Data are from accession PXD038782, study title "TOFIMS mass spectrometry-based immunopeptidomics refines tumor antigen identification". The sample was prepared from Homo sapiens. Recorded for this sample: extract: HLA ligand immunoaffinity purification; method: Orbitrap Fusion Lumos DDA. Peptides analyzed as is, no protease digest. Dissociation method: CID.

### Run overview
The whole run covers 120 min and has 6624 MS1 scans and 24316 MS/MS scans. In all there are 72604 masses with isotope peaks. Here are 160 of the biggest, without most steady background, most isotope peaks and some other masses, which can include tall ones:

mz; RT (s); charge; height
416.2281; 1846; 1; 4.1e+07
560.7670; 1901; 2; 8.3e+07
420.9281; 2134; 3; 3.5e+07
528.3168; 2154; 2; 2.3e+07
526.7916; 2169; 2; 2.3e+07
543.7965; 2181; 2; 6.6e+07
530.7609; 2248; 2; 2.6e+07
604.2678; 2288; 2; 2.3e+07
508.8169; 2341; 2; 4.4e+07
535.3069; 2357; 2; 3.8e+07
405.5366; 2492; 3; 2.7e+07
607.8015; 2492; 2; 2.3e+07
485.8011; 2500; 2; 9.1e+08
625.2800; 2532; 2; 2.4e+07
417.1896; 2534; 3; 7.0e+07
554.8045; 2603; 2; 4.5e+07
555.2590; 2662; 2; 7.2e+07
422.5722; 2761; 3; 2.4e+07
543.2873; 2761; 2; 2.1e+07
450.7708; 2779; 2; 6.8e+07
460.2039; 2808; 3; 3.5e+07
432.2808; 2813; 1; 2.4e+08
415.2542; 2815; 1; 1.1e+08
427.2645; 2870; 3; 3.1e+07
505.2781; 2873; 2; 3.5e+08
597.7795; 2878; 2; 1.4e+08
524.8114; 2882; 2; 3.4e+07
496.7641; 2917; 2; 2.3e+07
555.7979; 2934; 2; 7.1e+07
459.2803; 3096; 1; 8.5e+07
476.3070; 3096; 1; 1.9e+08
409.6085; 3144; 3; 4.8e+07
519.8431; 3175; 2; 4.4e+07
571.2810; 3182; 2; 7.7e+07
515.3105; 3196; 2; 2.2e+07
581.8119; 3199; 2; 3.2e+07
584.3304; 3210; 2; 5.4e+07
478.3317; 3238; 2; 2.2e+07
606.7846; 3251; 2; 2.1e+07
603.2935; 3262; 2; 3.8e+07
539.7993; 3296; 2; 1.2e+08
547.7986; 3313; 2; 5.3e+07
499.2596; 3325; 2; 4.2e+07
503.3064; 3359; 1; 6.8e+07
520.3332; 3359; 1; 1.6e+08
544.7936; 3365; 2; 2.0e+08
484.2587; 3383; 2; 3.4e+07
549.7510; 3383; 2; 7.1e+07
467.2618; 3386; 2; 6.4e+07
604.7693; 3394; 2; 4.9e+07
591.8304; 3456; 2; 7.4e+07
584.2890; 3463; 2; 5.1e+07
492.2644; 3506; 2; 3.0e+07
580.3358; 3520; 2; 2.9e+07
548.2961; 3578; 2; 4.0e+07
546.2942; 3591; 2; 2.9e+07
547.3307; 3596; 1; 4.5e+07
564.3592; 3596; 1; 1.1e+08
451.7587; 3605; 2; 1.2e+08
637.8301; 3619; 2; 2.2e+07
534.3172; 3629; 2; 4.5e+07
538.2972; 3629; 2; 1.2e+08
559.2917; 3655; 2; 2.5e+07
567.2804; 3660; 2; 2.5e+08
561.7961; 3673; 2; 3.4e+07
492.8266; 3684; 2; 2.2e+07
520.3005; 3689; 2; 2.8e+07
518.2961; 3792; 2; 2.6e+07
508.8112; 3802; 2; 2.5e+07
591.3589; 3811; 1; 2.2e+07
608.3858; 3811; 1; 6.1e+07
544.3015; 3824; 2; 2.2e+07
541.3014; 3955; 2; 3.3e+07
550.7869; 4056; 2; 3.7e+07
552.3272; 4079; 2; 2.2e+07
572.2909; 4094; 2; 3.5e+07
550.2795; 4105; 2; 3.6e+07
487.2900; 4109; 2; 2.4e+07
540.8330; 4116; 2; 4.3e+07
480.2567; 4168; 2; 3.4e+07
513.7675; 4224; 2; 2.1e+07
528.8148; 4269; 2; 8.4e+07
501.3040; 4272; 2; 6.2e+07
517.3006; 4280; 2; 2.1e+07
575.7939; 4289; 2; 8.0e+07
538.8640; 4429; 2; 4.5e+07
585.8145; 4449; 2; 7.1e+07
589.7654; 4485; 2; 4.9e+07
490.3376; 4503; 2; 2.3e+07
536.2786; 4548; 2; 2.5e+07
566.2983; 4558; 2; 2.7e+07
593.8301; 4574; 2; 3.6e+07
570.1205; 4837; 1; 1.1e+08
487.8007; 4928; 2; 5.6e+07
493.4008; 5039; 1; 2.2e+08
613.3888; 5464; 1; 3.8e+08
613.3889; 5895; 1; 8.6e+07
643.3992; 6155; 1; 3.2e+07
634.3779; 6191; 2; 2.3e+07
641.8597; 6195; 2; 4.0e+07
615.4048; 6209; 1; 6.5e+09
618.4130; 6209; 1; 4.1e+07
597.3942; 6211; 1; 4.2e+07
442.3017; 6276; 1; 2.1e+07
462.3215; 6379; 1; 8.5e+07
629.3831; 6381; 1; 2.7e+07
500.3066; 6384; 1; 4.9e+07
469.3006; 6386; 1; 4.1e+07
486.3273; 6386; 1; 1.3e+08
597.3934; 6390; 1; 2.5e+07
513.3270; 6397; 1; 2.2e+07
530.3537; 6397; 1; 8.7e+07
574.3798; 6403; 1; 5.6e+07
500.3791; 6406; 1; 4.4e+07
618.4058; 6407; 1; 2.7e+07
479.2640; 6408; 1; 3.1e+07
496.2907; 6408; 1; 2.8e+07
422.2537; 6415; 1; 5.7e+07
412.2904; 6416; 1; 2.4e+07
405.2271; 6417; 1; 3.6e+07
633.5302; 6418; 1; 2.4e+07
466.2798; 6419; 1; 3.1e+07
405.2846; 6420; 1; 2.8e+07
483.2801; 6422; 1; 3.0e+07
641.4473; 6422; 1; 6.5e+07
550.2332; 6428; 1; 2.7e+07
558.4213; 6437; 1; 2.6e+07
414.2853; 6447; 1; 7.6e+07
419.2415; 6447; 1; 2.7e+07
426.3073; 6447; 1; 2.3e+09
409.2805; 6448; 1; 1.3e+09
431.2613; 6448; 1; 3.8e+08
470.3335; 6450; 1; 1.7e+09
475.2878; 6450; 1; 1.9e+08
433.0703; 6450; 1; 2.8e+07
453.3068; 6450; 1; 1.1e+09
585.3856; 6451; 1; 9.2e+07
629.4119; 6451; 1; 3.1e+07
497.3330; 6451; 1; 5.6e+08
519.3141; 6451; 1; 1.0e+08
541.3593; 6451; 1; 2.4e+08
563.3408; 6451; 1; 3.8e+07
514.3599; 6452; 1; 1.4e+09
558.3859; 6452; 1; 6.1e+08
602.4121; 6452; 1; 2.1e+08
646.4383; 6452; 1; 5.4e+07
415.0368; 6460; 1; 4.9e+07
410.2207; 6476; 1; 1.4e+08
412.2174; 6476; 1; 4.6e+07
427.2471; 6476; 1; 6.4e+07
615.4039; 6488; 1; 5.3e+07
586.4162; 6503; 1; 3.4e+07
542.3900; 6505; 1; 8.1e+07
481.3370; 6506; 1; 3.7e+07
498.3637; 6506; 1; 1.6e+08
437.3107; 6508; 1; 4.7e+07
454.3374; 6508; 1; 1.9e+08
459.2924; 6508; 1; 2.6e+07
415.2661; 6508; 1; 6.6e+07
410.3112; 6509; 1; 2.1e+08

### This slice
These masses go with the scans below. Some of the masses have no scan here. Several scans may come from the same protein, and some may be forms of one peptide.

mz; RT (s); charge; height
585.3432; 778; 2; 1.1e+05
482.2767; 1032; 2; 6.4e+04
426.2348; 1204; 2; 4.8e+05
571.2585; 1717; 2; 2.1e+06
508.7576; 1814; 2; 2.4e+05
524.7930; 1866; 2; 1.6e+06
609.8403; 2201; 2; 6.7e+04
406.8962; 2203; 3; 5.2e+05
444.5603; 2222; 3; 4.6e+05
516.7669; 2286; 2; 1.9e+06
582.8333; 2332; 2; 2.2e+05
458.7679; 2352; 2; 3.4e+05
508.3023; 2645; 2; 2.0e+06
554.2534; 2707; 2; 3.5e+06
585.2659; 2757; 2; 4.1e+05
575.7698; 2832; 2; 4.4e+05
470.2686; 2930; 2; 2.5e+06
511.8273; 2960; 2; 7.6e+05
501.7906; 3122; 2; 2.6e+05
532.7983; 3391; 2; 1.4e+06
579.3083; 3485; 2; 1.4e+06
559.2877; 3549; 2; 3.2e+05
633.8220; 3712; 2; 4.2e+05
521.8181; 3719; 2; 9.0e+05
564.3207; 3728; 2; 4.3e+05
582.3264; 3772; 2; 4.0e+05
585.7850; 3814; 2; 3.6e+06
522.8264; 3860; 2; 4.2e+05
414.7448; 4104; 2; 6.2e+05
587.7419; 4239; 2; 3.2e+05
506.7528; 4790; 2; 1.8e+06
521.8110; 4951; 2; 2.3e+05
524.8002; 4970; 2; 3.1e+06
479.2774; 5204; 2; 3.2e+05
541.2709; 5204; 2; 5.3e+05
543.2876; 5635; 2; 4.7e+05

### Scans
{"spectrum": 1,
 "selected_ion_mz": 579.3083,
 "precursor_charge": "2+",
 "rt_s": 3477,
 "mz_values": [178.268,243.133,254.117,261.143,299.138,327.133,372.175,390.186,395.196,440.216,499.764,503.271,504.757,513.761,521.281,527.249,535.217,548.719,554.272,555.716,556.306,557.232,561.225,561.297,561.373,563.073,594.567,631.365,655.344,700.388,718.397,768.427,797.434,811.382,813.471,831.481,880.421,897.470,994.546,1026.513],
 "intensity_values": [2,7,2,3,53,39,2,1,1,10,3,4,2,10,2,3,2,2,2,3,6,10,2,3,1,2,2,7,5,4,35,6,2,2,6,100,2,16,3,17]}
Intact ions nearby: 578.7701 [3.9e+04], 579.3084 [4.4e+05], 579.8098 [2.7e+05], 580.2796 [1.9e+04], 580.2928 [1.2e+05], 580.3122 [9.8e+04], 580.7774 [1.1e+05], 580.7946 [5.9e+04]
Fragment assignments:
- 261.14: y2 +EL
- 390.19: y3 +E
- 503.27: y4 +I
- 631.37: y5 +K
- 718.40: y6 +S
- 831.48: y7 +L
- 994.55: y8 +Y
- 327.13: b2 +YY
- 440.22: b3 +L
- 527.25: b4 +S
- 655.34: b5 +K
- 768.43: b6 +I
- 897.47: b7 +E
- 1026.51: b8 +E
- 513.76: b8^2+
- 243.13: y2-H2O
- 372.18: y3-H2O
- 700.39: y6-H2O
- 813.47: y7-H2O
- 504.76: b8-H2O^2+
- 299.14: a2
What it could be: {"YYLSKIEEL": "99%"}
Source protein: 26S proteasome regulatory subunit 8 (PSMC5, P62195)

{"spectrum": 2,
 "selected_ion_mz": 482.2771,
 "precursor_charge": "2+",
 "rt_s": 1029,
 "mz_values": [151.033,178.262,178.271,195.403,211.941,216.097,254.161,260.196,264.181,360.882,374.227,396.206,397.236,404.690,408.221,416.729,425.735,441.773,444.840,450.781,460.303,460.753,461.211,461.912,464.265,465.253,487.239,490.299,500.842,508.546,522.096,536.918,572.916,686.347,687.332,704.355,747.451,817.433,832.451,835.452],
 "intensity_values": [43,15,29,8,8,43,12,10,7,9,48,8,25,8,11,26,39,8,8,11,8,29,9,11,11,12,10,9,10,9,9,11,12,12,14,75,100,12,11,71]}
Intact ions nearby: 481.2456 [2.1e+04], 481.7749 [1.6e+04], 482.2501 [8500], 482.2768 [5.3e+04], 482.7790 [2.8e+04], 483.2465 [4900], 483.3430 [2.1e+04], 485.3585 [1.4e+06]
Fragment assignments: no ion series assigned
What it could be: unknown

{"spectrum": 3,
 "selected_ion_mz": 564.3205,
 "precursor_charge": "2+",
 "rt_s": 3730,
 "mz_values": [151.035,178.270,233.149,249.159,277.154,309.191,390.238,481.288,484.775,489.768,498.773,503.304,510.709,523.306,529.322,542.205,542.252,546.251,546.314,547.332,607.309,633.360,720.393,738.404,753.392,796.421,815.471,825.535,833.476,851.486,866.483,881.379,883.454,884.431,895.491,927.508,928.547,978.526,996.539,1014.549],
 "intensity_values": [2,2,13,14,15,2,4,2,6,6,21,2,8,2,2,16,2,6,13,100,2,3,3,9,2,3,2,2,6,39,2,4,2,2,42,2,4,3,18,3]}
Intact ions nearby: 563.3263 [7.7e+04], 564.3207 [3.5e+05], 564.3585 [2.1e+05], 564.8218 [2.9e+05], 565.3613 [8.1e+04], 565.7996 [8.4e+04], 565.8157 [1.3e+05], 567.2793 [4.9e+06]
Fragment assignments:
- 233.15: y2 +TL
- 738.40: y6
- 851.49: y7 +I
- 1014.55: y8 +Y
- 277.15: b2 +IY
- 390.24: b3 +I
- 633.36: b5 +KD
- 796.42: b6 +Y
- 895.49: b7 +V
- 996.54: b8 +T
- 498.77: b8^2+
- 720.39: y6-H2O
- 833.48: y7-H2O
- 978.53: b8-H2O
- 489.77: b8-H2O^2+
- 249.16: a2
What it could be: {"IYIKDYVTL": "99%"}
Source protein: Beta-mannosidase (MANBA, O00462)

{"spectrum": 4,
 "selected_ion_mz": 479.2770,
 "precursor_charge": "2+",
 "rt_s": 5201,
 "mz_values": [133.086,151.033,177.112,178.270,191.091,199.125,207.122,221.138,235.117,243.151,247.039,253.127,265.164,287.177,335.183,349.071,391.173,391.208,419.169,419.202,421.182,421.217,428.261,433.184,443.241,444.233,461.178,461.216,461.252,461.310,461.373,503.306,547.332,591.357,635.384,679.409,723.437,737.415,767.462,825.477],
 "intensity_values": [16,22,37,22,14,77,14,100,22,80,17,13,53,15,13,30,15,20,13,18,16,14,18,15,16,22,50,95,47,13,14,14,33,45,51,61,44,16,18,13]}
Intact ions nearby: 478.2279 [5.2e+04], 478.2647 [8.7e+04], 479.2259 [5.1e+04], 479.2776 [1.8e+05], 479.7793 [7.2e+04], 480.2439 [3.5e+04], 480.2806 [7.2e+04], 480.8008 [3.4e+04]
Fragment assignments: no ion series assigned
What it could be: none found

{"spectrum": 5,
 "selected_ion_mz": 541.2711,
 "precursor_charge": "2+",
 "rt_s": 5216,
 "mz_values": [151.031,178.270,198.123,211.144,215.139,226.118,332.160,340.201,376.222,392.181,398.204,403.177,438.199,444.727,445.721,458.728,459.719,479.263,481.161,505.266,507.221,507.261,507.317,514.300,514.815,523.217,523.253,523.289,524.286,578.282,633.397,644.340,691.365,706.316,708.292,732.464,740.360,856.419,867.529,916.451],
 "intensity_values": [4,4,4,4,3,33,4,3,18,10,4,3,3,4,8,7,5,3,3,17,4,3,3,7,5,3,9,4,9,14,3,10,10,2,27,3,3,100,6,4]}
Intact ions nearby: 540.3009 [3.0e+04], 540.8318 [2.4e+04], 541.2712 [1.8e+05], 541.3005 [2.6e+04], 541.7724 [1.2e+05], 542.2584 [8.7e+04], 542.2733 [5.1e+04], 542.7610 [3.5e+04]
Fragment assignments: no ion series assigned
What it could be: none found

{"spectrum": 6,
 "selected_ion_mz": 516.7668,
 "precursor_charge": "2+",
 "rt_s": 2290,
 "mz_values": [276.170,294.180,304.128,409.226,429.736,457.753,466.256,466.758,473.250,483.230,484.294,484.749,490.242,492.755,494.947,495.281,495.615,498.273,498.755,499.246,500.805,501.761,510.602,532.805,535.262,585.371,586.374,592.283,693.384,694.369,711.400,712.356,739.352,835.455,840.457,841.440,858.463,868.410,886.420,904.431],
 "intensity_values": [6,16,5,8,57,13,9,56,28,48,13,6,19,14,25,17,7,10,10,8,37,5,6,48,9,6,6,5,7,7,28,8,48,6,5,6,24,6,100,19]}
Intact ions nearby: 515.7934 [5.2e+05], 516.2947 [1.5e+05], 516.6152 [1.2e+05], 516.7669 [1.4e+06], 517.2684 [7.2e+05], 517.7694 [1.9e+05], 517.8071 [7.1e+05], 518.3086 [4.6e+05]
Fragment assignments:
- 294.18: y2 +FK
- 498.27: y4 +GF
- 711.40: y6 +GR
- 858.46: y7 +F
- 429.74: y7^2+
- 473.25: y8^2+ +S
- 535.26: b5
- 592.28: b6 +G
- 739.35: b7 +F
- 886.42: b8 +F
- 276.17: y2-H2O
- 694.37: y6-NH3
- 841.44: y7-NH3
- 304.13: b3-H2O
- 868.41: b8-H2O
What it could be: {"SSFGRGFFK": "99%"}
Source protein: Liprin-beta-1 (PPFIBP1, Q86W92)

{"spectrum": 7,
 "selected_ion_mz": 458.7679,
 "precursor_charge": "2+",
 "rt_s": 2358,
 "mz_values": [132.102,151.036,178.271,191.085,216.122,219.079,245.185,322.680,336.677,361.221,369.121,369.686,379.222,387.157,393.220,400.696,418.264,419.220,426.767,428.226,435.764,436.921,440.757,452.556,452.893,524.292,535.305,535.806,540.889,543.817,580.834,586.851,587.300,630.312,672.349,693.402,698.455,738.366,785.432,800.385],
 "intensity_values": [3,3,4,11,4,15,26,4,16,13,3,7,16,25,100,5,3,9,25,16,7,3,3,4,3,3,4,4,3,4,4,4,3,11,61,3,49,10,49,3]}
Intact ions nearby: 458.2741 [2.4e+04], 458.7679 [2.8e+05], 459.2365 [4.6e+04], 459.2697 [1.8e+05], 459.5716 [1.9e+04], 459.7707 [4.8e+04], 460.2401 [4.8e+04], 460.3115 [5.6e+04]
Fragment assignments:
- 132.10: y1 +L
- 245.19: y2 +L
- 698.46: y6
- 219.08: b2 +M[+15.9949]A
- 672.35: b6
- 336.68: b6^2+
- 785.43: b7 +L
- 393.22: b7^2+
- 191.09: a2
- 426.77: precursor-CH4SO^2+
What it could be: {"M[+15.9949]APRTVLL": "55%", "M[+15.9949]APRSLLL": "20%"}
Source protein: HLA class I histocompatibility antigen, B alpha chain (HLA-B, P01889), if the peptide is right

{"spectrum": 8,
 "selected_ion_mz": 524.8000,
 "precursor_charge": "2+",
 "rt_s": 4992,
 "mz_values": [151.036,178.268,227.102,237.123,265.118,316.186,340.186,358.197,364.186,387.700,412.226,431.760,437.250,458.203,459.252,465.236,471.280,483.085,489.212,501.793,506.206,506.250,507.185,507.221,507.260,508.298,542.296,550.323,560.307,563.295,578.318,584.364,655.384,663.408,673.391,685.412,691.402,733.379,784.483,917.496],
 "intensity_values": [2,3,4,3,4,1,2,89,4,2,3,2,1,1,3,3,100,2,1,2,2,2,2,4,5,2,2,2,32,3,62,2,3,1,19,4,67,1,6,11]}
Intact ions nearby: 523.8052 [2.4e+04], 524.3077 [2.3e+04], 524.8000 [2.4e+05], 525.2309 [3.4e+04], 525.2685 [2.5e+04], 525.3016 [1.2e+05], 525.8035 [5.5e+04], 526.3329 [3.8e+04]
Fragment assignments:
- 358.20: y3 +PEL
- 471.28: y4 +L
- 584.36: y5 +I
- 685.41: y6 +T
- 784.48: y7 +V
- 265.12: b2 +TY
- 364.19: b3 +V
- 465.24: b4 +T
- 578.32: b5 +I
- 691.40: b6 +L
- 917.50: b8 +PE
- 340.19: y3-H2O
- 560.31: b5-H2O
- 673.39: b6-H2O
- 237.12: a2
- 550.32: a5
- 663.41: a6
- 227.10: internal PE
What it could be: {"TYVTILPEL": "99%"}
Source protein: 5'-3' exoribonuclease 1 (XRN1, Q8IZH2)

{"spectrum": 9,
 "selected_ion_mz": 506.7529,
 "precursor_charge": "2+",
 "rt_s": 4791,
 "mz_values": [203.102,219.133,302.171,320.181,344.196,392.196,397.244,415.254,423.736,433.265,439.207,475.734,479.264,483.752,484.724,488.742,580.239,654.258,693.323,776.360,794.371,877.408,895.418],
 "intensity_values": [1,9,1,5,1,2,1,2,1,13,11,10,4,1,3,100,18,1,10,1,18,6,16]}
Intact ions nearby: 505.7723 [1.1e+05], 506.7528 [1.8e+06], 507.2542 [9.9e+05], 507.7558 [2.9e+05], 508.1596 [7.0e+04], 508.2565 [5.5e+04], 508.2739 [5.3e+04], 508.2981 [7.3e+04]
Fragment assignments:
- 219.13: y2 +TV
- 320.18: y3 +T
- 433.27: y4 +L
- 580.24: b5
- 693.32: b6 +L
- 794.37: b7 +T
- 895.42: b8 +T
- 302.17: y3-H2O
- 415.25: y4-H2O
- 776.36: b7-H2O
- 877.41: b8-H2O
- 203.10: internal TT
What it could be: {"DPYGFLTTV": "99%"}
Source protein: Small integral membrane protein 15 (SMIM15, Q7Z3B0)

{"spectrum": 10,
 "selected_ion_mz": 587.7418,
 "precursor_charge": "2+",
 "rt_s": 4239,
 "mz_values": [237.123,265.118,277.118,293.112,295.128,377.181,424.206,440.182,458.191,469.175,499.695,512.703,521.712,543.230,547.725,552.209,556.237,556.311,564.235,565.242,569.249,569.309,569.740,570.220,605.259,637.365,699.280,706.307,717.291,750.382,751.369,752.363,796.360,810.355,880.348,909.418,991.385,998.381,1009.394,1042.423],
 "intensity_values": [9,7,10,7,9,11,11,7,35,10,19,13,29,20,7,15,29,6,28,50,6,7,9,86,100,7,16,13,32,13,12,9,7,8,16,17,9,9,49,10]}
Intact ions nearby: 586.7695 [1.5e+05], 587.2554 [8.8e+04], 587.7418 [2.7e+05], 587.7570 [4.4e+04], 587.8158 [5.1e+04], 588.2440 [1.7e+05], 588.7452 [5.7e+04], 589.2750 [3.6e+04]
Fragment assignments:
- 295.13: y2 +EF
- 458.19: y3 +Y
- 605.26: y4 +F
- 706.31: y5 +T
- 469.18: b4
- 570.22: b5 +T
- 717.29: b6 +F
- 880.35: b7 +Y
- 1009.39: b8 +E
- 277.12: y2-H2O
- 440.18: y3-H2O
- 552.21: b5-H2O
- 699.28: b6-H2O
- 991.39: b8-H2O
- 265.12: internal YE-CO
- 293.11: internal YE
What it could be: {"SYM[+15.9949]ATFYEF": "99%"}
Source protein: Ras GTPase-activating protein 3 (RASA3, Q14644)

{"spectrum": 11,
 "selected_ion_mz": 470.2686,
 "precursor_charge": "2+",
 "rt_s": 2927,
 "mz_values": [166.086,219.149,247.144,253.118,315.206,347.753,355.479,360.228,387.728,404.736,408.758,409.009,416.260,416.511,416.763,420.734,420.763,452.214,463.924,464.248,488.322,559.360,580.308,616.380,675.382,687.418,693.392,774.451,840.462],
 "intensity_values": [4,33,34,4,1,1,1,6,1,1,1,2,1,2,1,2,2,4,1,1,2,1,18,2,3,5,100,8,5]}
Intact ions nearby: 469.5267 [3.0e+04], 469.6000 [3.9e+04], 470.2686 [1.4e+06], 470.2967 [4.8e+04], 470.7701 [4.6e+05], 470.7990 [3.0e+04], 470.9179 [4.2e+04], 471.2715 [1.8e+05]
Fragment assignments:
- 253.12: y2 +AY
- 452.21: y4 +AQ
- 693.39: y6 +KL
- 840.46: y7 +F
- 420.73: y7^2+
- 247.14: b2 +VF
- 488.32: b4 +KL
- 559.36: b5 +A
- 687.42: b6 +Q
- 219.15: a2
What it could be: {"VFKLAQAY": "80%", "VFLKAQAY": "15%"}
Source protein: Filaggrin (FLG, P20930), a common contaminant, if the peptide is right

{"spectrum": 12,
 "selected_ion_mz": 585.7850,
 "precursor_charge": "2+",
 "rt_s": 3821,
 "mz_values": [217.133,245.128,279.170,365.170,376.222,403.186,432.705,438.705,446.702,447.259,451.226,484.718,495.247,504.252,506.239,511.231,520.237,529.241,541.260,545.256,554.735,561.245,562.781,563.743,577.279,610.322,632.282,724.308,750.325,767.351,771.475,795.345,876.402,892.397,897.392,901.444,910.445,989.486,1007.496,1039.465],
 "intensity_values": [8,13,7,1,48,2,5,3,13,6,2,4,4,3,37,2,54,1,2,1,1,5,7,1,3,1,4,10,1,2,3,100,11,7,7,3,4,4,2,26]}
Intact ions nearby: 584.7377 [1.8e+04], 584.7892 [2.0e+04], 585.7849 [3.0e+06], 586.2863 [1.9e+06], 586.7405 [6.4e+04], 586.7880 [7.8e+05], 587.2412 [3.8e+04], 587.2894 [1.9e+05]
Fragment assignments:
- 279.17: y2 +FL
- 376.22: y3 +P
- 447.26: y4 +A
- 610.32: y5 +Y
- 910.45: y7 +YH
- 1007.50: y8 +P
- 504.25: y8^2+
- 561.25: b4
- 724.31: b5 +Y
- 795.35: b6 +A
- 892.40: b7 +P
- 446.70: b7^2+
- 1039.47: b8 +F
- 520.24: b8^2+
- 511.23: b8-H2O^2+
- 767.35: a6
- 217.13: internal PF-CO
- 245.13: internal PF
- 632.28: internal PYHYA
What it could be: {"YPYHYAPFL": "99%"}
Source protein: 5'-3' exoribonuclease 1 (XRN1, Q8IZH2)

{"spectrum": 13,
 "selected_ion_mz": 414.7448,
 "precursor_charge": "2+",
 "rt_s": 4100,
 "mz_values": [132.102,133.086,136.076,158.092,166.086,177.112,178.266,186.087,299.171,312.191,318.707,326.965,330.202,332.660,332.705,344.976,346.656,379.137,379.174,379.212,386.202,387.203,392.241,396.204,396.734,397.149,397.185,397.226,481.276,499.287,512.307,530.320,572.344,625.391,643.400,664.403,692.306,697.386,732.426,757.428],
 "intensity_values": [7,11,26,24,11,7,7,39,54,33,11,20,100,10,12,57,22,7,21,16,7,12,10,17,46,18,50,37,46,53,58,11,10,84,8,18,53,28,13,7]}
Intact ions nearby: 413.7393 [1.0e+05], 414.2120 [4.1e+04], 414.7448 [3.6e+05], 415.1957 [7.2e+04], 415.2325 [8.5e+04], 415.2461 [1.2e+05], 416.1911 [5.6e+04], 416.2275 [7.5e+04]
Fragment assignments:
- 132.10: y1 +I
- 330.20: y3 +PT
- 530.32: y5 +SL
- 643.40: y6 +I
- 186.09: b2 +NA
- 299.17: b3 +I
- 386.20: b4 +S
- 499.29: b5 +L
- 697.39: b7 +PT
- 312.19: y3-H2O
- 512.31: y5-H2O
- 625.39: y6-H2O
- 481.28: b5-H2O
- 158.09: a2
What it could be: {"NAISLPTI": "99%"}
Source protein: Cdc42 effector protein 3 (CDC42EP3, Q9UKI2)

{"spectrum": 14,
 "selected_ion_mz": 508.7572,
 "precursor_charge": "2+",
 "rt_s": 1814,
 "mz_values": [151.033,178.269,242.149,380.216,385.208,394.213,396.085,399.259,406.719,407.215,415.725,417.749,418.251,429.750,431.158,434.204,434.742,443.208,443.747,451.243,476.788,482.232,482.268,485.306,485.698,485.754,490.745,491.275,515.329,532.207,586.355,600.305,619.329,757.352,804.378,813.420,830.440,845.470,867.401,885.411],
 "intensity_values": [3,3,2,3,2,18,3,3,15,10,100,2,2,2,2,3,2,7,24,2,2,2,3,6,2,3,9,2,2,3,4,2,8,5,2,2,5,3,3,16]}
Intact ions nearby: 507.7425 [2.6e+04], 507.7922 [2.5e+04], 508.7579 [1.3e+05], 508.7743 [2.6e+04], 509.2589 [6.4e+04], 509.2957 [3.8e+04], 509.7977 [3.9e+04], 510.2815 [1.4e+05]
Fragment assignments:
- 485.31: y4
- 586.36: y5 +T
- 830.44: y7 +PM[+15.9949]
- 415.73: y7^2+
- 451.24: y8^2+ +A
- 431.16: b4
- 532.21: b5 +T
- 757.35: b7 +PK
- 885.41: b8 +Q
- 443.21: b8^2+
- 242.15: y2-H2O
- 813.42: y7-NH3
- 406.72: y7-H2O^2+
- 407.22: y7-NH3^2+
- 867.40: b8-H2O
- 434.20: b8-H2O^2+
What it could be: {"DAPM[+15.9949]TPKQI": "99%"}
Source protein: Polycomb group protein ASXL1 (ASXL1, Q8IXJ9)

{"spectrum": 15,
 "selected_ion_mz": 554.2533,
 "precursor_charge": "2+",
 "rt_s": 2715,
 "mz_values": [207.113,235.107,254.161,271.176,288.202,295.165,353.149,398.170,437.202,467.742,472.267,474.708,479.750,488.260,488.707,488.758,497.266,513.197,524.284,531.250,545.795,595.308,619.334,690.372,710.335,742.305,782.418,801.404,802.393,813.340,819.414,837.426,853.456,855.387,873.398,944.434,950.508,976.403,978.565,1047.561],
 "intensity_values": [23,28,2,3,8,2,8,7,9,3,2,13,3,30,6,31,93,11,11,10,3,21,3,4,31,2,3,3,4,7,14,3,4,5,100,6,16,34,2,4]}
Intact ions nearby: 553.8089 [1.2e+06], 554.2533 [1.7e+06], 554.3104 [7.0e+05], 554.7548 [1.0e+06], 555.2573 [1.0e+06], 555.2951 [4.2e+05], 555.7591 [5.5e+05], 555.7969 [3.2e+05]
Fragment assignments:
- 295.17: y2 +YI
- 595.31: y5 +GKD
- 710.34: y6 +D
- 873.40: y7 +Y
- 437.20: y7^2+
- 944.43: y8 +A
- 235.11: b2 +YA
- 398.17: b3 +Y
- 513.20: b4 +D
- 813.34: b7 +GKD
- 976.40: b8 +Y
- 488.71: b8^2+
- 855.39: y7-H2O
- 207.11: a2
What it could be: {"YAYDGKDYI": "90%", "YAYDGKDYL": "10%"}
Source protein: HLA class I histocompatibility antigen, B alpha chain (HLA-B, P01889) (or a close relative)
Likely co-fragmented peptide: RPAFFAERL/2 at m/z 553.81, with b2 254.16, y2 288.20, b4 472.27, b5 619.33, b6 690.37, y6 782.42, b7 819.41, y7 853.46, y8 950.51

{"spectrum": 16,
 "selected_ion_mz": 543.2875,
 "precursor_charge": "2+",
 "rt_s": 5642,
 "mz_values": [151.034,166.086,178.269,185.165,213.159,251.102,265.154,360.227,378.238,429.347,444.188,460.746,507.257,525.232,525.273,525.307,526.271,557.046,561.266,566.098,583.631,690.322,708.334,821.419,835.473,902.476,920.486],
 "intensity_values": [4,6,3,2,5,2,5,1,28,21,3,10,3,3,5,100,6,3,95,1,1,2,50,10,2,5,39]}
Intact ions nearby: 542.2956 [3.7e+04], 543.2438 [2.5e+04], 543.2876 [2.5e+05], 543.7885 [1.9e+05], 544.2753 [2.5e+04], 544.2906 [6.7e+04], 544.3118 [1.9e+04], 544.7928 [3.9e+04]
Fragment assignments:
- 166.09: y1 +F
- 265.15: y2 +V
- 378.24: y3 +L
- 525.31: y4 +F
- 835.47: y7 +PNV
- 251.10: b2 +SY
- 561.27: b5 +PNV
- 708.33: b6 +F
- 821.42: b7 +L
- 920.49: b8 +V
- 360.23: y3-H2O
- 444.19: b4-H2O
- 690.32: b6-H2O
- 902.48: b8-H2O
- 185.17: internal LV-CO
- 213.16: internal LV
What it could be: {"SYPNVFLVF": "99%"}
Source protein: DNA-directed RNA polymerase III subunit RPC2 (POLR3B, Q9NW08)

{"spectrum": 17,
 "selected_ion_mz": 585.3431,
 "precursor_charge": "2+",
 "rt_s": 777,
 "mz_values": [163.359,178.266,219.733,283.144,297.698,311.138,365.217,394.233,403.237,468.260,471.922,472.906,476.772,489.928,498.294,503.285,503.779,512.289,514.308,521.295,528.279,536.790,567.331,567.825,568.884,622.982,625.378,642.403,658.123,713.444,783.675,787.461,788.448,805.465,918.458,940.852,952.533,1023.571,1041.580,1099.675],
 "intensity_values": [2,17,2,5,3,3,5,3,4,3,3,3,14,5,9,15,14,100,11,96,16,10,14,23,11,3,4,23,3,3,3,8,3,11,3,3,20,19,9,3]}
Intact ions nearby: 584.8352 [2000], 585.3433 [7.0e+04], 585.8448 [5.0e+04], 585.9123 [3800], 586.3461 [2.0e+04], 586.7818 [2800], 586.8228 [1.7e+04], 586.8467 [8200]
Fragment assignments:
- 365.22: y3 +FAK
- 528.28: y4 +Y
- 514.31: b4
- 642.40: b5 +K
- 805.47: b6 +Y
- 403.24: b6^2+
- 952.53: b7 +F
- 476.77: b7^2+
- 1023.57: b8 +A
- 512.29: b8^2+
- 625.38: b5-NH3
- 787.46: b6-H2O
- 394.23: b6-H2O^2+
- 468.26: b7-NH3^2+
- 503.29: b8-H2O^2+
- 503.78: b8-NH3^2+
- 283.14: internal YF-CO
- 311.14: internal YF
- 567.33: internal KKYF
What it could be: {"RTQKKYFAK": "99%"}
Source protein: Protein transport protein Sec31A (SEC31A, O94979)

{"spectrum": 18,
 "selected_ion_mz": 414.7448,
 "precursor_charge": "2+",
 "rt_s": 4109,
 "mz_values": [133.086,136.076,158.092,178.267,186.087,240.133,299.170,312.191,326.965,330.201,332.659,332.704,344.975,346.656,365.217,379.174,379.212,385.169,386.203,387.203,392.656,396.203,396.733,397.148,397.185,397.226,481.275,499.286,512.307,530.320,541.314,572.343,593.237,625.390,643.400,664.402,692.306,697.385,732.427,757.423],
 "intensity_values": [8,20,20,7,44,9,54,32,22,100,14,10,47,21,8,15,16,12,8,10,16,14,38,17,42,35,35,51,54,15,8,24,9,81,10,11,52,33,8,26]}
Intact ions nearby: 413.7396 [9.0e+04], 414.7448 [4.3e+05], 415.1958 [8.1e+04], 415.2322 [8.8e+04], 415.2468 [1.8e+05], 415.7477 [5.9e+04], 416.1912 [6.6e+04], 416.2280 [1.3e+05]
Same precursor as scan 13 and at about the same time. The peaks in common include scan 13's b2, b3, b4, b5, b7, y3, y5 and y6.
Fragment assignments:
- 330.20: y3 +PTI
- 530.32: y5 +SL
- 643.40: y6 +I
- 186.09: b2 +NA
- 299.17: b3 +I
- 386.20: b4 +S
- 499.29: b5 +L
- 697.39: b7 +PT
- 312.19: y3-H2O
- 512.31: y5-H2O
- 625.39: y6-H2O
- 481.28: b5-H2O
- 158.09: a2
What it could be: {"NAISLPTI": "99%"}
Source protein: Cdc42 effector protein 3 (CDC42EP3, Q9UKI2)

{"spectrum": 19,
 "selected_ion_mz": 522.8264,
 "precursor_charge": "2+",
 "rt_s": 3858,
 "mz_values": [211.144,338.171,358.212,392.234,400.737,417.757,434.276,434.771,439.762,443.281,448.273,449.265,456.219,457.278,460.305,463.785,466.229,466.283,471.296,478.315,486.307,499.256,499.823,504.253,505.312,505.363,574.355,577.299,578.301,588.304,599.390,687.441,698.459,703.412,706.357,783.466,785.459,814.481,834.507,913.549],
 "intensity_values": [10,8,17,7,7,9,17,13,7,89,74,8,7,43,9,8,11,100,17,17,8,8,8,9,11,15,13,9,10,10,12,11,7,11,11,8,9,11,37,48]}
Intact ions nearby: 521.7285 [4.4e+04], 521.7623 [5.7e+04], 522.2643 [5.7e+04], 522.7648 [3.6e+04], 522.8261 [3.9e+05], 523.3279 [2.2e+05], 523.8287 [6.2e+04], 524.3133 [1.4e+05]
Fragment assignments:
- 574.36: y5
- 687.44: y6 +L
- 834.51: y7 +F
- 417.76: y7^2+
- 466.28: y8^2+ +P
- 211.14: b2 +LP
- 358.21: b3 +F
- 471.30: b4 +L
- 599.39: b5 +K
- 814.48: b7 +NT
- 913.55: b8 +V
- 457.28: b8^2+
- 448.27: b8-H2O^2+
- 486.31: internal PFLK
What it could be: {"LPFLKNTVI": "99%"}
Source protein: Protein unc-50 homolog (UNC50, Q53HI1)

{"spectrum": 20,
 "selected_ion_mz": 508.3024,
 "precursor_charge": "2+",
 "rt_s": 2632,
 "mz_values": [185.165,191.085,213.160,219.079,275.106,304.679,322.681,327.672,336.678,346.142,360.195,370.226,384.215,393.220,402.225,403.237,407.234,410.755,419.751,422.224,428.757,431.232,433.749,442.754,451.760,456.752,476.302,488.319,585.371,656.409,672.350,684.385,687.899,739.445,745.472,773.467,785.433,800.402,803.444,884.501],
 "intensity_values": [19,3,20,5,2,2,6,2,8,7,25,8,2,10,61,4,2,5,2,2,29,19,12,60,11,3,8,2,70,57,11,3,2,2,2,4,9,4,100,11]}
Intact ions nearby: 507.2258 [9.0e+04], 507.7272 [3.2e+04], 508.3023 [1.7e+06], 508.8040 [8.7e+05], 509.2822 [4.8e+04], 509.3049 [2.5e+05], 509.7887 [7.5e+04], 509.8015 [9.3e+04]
Fragment assignments:
- 488.32: y4
- 585.37: y5 +P
- 656.41: y6 +A
- 803.44: y7 +M[+15.9949]
- 402.23: y7^2+
- 451.76: y8^2+ +V
- 213.16: b2 +LV
- 360.20: b3 +M[+15.9949]
- 431.23: b4 +A
- 684.39: b6 +PR
- 785.43: b7 +T
- 393.22: b7^2+
- 884.50: b8 +V
- 442.75: b8^2+
- 739.45: y7-CH4SO
- 370.23: y7-CH4SO^2+
- 384.22: b7-H2O^2+
- 433.75: b8-H2O^2+
- 185.17: a2
- 403.24: a4
- 476.30: precursor-CH4SO^2+
- 191.09: internal M[+15.9949]A-CO
- 219.08: internal M[+15.9949]A
What it could be: {"LVM[+15.9949]APRTVL": "99%"}
Source protein: HLA class I histocompatibility antigen, B alpha chain (HLA-B, P01889)

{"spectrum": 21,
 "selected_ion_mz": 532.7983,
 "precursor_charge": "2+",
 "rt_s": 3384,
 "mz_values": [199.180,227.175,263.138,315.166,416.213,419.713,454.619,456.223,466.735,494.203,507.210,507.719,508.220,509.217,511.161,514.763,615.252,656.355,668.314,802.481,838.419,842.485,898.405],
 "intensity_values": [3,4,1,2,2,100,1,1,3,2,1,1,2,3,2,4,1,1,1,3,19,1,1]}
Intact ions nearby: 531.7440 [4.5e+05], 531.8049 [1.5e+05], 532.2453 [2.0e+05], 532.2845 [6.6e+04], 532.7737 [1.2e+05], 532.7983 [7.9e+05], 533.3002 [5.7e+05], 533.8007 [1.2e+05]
Fragment assignments:
- 838.42: y7
- 419.71: y7^2+
- 227.18: b2 +LL
- 842.49: b7
- 199.18: a2
What it could be: {"LLPSRQFGF": "90%"}
Source protein: Small ribosomal subunit protein uS8 (RPS15A, P62244)

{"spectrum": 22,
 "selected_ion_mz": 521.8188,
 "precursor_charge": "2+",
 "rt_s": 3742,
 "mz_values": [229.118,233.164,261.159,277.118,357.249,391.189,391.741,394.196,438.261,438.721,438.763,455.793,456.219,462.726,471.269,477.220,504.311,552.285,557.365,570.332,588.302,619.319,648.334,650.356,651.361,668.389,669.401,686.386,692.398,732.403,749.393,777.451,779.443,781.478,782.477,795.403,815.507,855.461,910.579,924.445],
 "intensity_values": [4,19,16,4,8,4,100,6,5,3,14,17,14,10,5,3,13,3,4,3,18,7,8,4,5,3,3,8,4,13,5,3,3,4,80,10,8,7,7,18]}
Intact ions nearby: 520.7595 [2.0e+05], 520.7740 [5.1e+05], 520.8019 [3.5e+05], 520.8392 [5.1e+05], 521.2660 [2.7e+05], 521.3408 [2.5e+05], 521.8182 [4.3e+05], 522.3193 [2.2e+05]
Fragment assignments:
- 357.25: y3 +PKL
- 557.37: y5 +SL
- 782.48: y7 +PQ
- 391.74: y7^2+
- 261.16: b2 +IF
- 686.39: b6
- 233.16: a2
What it could be: {"IFPQSLPKL": "90%"}
Source protein: Phosphatidylinositol 4,5-bisphosphate 3-kinase catalytic subunit beta isoform (PIK3CB, P42338)
Likely co-fragmented peptide: DAYKGLFEV/2 at m/z 521.27, with y3 394.20, b6 648.33, y6 692.40, b7 795.40, y7 855.46, b8 924.45

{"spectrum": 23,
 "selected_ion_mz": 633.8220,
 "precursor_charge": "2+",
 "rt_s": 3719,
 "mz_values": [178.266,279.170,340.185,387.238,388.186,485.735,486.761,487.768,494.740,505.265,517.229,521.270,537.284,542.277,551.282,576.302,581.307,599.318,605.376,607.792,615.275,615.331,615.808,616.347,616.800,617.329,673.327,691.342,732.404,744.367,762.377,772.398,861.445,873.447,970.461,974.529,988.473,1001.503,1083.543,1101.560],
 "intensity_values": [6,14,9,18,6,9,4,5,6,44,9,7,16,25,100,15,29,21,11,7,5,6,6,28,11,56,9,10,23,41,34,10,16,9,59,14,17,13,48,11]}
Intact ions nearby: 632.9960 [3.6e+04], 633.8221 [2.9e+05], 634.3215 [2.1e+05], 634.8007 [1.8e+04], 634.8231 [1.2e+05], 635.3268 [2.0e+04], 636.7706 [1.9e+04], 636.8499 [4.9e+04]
Fragment assignments:
- 279.17: y2 +LF
- 505.27: y4 +PE
- 576.30: y5 +A
- 732.40: y6 +R
- 861.45: y7 +E
- 974.53: y8 +L
- 487.77: y8^2+
- 691.34: b5
- 762.38: b6 +A
- 988.47: b8 +PE
- 494.74: b8^2+
- 1101.56: b9 +L
- 551.28: b9^2+
- 388.19: b3-H2O
- 517.23: b4-H2O
- 673.33: b5-H2O
- 744.37: b6-H2O
- 970.46: b8-H2O
- 485.74: b8-H2O^2+
- 1083.54: b9-H2O
- 542.28: b9-H2O^2+
- 340.19: internal PEL
What it could be: {"EYLERAPELF": "99%"}
Source protein: 5'-3' exoribonuclease 1 (XRN1, Q8IZH2)

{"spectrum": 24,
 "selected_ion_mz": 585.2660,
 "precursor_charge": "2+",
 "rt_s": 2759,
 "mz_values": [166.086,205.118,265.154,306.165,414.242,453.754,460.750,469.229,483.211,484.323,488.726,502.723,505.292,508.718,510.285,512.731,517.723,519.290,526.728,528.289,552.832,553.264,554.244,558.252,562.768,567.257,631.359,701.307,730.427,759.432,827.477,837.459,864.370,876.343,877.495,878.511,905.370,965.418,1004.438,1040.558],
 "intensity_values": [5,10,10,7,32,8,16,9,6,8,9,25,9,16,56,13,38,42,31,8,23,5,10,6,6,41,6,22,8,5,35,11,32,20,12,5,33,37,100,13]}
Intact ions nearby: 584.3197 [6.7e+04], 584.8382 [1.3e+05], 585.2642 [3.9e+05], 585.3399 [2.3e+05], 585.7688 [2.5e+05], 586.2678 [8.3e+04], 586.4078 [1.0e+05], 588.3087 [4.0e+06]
Fragment assignments:
- 205.12: y2 +SV
- 306.17: y3 +T
- 469.23: y4 +Y
- 554.24: b4
- 701.31: b5 +F
- 864.37: b6 +Y
- 965.42: b7 +T
- 483.21: b7^2+
- 526.73: b8^2+ +S
- 517.72: b8-H2O^2+
What it could be: {"SM[+15.9949]RYFYTSV": "98%"}
Source protein: HLA class I histocompatibility antigen, B alpha chain (HLA-B, P01889)

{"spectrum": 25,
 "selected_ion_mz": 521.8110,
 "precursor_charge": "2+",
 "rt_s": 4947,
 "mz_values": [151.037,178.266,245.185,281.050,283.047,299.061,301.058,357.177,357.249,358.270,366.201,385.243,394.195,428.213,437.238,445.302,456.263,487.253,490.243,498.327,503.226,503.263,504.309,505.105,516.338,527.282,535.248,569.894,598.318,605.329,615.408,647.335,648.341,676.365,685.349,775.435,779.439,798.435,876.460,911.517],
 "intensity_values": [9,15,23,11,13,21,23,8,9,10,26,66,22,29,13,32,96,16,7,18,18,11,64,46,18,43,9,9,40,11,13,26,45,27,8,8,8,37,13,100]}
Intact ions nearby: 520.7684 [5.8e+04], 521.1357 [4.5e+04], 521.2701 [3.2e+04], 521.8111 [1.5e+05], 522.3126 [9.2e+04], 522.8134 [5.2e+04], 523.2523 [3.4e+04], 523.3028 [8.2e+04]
Fragment assignments:
- 245.19: y2 +LI
- 358.27: y3 +L
- 445.30: y4 +S
- 516.34: y5 +A
- 615.41: y6 +V
- 357.18: b4
- 428.21: b5 +A
- 527.28: b6 +V
- 598.32: b7 +A
- 685.35: b8 +S
- 798.44: b9 +L
- 911.52: b10 +L
- 498.33: y5-H2O
- 385.24: internal ASLL
What it could be: {"VAADAVASLLI": "99%"}
Source protein: Hematopoietic cell signal transducer (HCST, Q9UBK5)

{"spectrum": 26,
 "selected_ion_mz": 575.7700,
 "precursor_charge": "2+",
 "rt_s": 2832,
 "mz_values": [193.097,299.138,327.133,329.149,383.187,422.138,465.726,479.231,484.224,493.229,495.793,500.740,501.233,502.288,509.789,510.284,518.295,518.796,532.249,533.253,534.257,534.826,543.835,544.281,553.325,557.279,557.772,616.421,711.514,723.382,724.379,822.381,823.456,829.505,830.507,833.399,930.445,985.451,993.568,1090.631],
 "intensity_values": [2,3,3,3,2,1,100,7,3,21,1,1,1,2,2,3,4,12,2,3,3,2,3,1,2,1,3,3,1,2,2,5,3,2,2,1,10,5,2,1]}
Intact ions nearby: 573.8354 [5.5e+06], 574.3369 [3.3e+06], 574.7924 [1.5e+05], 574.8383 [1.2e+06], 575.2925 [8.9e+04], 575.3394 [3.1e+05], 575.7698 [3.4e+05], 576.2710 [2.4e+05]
Fragment assignments:
- 329.15: y2 +YF
- 833.40: y6
- 930.45: y7 +P
- 465.73: y7^2+
- 822.38: b7
- 985.45: b8 +Y
- 493.23: b8^2+
- 484.22: b8-H2O^2+
- 193.10: a2
- 299.14: internal YY-CO
- 327.13: internal YY
What it could be: {"GYPGRQYYF": "99%"}
Source protein: Rhomboid-related protein 4 (RHBDD1, Q8TEB9)

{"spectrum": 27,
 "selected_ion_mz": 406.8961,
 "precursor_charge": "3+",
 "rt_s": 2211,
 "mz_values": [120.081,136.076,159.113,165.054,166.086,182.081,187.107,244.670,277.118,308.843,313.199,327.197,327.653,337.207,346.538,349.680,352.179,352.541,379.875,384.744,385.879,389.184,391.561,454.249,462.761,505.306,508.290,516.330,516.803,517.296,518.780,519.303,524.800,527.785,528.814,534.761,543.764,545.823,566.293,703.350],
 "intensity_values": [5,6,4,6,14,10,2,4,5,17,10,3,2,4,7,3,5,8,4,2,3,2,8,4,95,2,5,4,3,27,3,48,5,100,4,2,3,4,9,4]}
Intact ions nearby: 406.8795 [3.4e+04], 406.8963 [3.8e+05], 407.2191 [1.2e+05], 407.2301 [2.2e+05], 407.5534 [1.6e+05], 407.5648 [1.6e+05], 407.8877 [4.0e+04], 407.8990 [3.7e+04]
Fragment assignments:
- 182.08: y1 +Y
- 566.29: y4 +RDI
- 703.35: y5 +H
- 352.18: y5^2+
- 516.33: b4
- 327.20: b5^2+ +H
- 462.76: b7^2+ +RD
- 519.30: b8^2+ +I
- 120.08: b2-NH3^2+
- 454.25: b7-NH3^2+
- 136.08: immonium Y
What it could be: {"VRFLHRDIY": "99%"}
Source protein: HLA class II histocompatibility antigen, DR beta 5 chain (HLA-DRB5, Q30154)

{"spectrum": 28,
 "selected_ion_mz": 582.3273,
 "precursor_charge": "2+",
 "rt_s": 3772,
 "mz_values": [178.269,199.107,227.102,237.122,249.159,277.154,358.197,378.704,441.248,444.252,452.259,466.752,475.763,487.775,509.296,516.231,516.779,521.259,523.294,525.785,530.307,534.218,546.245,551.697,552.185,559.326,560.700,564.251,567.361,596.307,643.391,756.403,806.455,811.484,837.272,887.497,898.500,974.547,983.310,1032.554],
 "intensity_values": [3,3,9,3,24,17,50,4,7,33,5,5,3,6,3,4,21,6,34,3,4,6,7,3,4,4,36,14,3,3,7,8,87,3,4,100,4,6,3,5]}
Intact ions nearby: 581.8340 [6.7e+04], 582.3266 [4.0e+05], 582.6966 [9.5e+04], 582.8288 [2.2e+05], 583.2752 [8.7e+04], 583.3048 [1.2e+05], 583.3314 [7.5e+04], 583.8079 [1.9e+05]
Fragment assignments:
- 358.20: y3 +PEL
- 521.26: y4 +Y
- 887.50: y7 +PRL
- 444.25: y7^2+
- 525.79: y8^2+ +Y
- 277.15: b2 +LY
- 530.31: b4 +PR
- 643.39: b5 +L
- 806.46: b6 +Y
- 452.26: b7^2+ +P
- 1032.55: b8 +E
- 516.78: b8^2+
- 249.16: a2
- 199.11: internal PE-CO
- 227.10: internal PE
- 756.40: internal PRLYPE
What it could be: {"LYPRLYPEL": "99%"}
Source protein: Syntenin-1 (SDCBP, O00560)

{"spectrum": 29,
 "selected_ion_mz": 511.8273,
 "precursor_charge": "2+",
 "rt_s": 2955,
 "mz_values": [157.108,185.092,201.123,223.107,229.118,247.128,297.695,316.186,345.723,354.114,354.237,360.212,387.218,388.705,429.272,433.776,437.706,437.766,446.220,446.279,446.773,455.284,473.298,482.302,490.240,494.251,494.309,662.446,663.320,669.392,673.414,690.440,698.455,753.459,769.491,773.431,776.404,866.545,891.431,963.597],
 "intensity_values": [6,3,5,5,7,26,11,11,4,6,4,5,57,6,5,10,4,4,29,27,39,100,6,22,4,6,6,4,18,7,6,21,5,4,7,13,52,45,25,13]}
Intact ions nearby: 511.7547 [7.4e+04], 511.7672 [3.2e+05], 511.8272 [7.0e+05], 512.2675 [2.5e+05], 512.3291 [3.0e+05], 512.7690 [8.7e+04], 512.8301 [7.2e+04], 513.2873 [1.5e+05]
Fragment assignments:
- 316.19: y3 +PSL
- 429.27: y4 +L
- 698.46: y6 +LR
- 769.49: y7 +A
- 866.55: y8 +P
- 433.78: y8^2+
- 297.70: b5^2+
- 354.24: b6^2+ +L
- 446.28: b8^2+ +PS
- 201.12: y2-H2O
- 690.44: b6-NH3
- 345.72: b6-NH3^2+
- 437.77: b8-NH3^2+
What it could be: {"RPALRLPSL": "99%"}
Source protein: Alpha-L-iduronidase (IDUA, P35475)

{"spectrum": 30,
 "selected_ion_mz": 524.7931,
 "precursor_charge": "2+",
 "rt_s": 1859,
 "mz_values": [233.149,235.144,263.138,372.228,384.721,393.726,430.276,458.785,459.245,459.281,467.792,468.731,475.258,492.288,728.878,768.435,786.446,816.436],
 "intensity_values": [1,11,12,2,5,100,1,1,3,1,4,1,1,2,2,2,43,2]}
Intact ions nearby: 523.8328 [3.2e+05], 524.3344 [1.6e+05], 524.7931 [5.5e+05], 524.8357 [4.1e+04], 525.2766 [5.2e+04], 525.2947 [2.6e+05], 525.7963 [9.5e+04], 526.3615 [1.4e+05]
Fragment assignments:
- 233.15: y2 +TL
- 786.45: y7
- 393.73: y7^2+
- 475.26: y8^2+ +Y
- 263.14: b2 +VY
- 816.44: b7
- 459.25: b8^2+ +T
- 768.44: y7-H2O
- 384.72: y7-H2O^2+
- 235.14: a2
What it could be: {"VYPARTQTL": "99%"}
Source protein: HLA class II histocompatibility antigen, DR beta 5 chain (HLA-DRB5, Q30154)

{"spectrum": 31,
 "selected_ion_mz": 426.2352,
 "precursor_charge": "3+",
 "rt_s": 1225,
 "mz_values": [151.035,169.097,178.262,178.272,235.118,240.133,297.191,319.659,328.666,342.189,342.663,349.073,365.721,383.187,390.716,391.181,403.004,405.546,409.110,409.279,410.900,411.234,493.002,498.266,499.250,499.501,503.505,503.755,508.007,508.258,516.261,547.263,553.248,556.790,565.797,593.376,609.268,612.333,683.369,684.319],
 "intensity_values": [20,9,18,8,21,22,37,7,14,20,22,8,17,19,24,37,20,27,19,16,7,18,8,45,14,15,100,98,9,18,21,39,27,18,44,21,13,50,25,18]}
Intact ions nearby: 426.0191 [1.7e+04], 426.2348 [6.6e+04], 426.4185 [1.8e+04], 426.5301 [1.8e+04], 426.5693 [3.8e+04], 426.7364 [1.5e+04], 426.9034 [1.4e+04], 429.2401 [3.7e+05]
Fragment assignments:
- 593.38: y5
- 297.19: y5^2+
- 365.72: y6^2+ +H
- 547.26: b4
- 684.32: b5 +H
- 342.66: b5^2+
- 516.26: b8^2+ +PHI
- 565.80: b9^2+ +V
- 556.79: b9-H2O^2+
What it could be: {"RQFDHPHIVK": "90%"}
Source protein: Focal adhesion kinase 1 (PTK2, Q05397)

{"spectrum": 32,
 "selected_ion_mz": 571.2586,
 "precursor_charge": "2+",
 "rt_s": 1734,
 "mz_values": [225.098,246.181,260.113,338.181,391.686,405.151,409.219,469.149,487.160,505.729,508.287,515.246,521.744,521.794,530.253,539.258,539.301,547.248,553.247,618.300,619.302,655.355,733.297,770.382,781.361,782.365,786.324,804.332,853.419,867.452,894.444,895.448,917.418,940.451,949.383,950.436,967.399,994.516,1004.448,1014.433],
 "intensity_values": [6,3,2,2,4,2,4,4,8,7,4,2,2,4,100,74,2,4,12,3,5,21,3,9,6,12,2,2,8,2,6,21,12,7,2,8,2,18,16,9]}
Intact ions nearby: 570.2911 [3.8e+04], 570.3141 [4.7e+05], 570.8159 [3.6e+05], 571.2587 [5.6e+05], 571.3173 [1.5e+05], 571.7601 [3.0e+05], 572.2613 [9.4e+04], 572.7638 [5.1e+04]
Fragment assignments:
- 338.18: y2 +YR
- 409.22: y3 +A
- 508.29: y4 +V
- 655.36: y5 +F
- 770.38: y6 +D
- 917.42: y7 +M[+15.9949]
- 1004.45: y8 +S
- 225.10: b2 +HS
- 487.16: b4 +M[+15.9949]D
- 733.30: b6 +FV
- 804.33: b7 +A
- 967.40: b8 +Y
- 853.42: y7-CH4SO
- 940.45: y8-CH4SO
- 469.15: b4-H2O
- 786.32: b7-H2O
- 949.38: b8-H2O
- 539.26: precursor-CH4SO^2+
What it could be: {"HSM[+15.9949]DFVAYR": "99%"}
Source protein: Cytochrome c1, heme protein, mitochondrial (CYC1, P08574)

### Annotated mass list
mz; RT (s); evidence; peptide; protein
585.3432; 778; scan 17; RTQKKYFAK; SEC31A
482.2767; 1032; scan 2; unlabelled; -
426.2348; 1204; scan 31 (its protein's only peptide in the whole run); RQFDHPHIVK; PTK2 (rests on one peptide)
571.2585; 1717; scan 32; HSM[+15.9949]DFVAYR; CYC1
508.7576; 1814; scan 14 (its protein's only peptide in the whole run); DAPM[+15.9949]TPKQI; ASXL1 (rests on one peptide)
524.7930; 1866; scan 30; VYPARTQTL; HLA-DRB5
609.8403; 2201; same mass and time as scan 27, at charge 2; VRFLHRDIY; HLA-DRB5
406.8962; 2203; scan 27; VRFLHRDIY; HLA-DRB5
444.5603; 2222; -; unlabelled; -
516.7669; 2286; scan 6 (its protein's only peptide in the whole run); SSFGRGFFK; PPFIBP1 (rests on one peptide)
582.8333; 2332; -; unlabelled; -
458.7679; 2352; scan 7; M[+15.9949]APRTVLL (uncertain); HLA-B, if the peptide is right
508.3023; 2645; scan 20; LVM[+15.9949]APRTVL; HLA-B
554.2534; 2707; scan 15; YAYDGKDYI; HLA-B (or a close relative)
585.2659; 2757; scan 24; SM[+15.9949]RYFYTSV; HLA-B
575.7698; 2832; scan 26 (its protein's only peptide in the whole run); GYPGRQYYF; RHBDD1 (rests on one peptide)
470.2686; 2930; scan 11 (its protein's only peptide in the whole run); VFKLAQAY (uncertain); FLG, a contaminant, if the peptide is right (rests on one peptide)
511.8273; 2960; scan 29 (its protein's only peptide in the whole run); RPALRLPSL; IDUA (rests on one peptide)
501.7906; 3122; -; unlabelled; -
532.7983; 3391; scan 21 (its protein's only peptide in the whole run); LLPSRQFGF; RPS15A (rests on one peptide)
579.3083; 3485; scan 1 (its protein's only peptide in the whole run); YYLSKIEEL; PSMC5 (rests on one peptide)
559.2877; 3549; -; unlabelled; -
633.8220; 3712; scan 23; EYLERAPELF; XRN1
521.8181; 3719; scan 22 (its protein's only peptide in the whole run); IFPQSLPKL; PIK3CB (rests on one peptide)
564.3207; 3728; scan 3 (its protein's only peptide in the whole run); IYIKDYVTL; MANBA (rests on one peptide)
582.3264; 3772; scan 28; LYPRLYPEL; SDCBP
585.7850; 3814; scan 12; YPYHYAPFL; XRN1
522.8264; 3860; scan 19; LPFLKNTVI; UNC50
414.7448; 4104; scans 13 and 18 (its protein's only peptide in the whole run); NAISLPTI; CDC42EP3 (rests on one peptide)
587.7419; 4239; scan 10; SYM[+15.9949]ATFYEF; RASA3
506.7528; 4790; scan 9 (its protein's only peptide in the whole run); DPYGFLTTV; SMIM15 (rests on one peptide)
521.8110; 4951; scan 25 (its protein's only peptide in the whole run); VAADAVASLLI; HCST (rests on one peptide)
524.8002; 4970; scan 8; TYVTILPEL; XRN1
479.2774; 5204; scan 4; unlabelled; -
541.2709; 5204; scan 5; unlabelled; -
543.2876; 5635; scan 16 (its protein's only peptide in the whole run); SYPNVFLVF; POLR3B (rests on one peptide)

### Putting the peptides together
- Scans 8, 12 and 23: 3 peptides of 5'-3' exoribonuclease 1 (XRN1, Q8IZH2). These scans cover residues 313-321, 481-489 and 989-998 of its 1706 residues.
- Scans 15, 20 and 24: 3 peptides of HLA class I histocompatibility antigen, B alpha chain (HLA-B, P01889). These scans cover residues 2-10, 28-36 and 140-148 of its 362 residues. 1 of the peptides could also come from a close relative. Scan 7 may belong here too.
- Scans 27 and 30: 2 peptides of HLA class II histocompatibility antigen, DR beta 5 chain (HLA-DRB5, Q30154). These scans cover residues 53-61 and 130-138 of its 266 residues.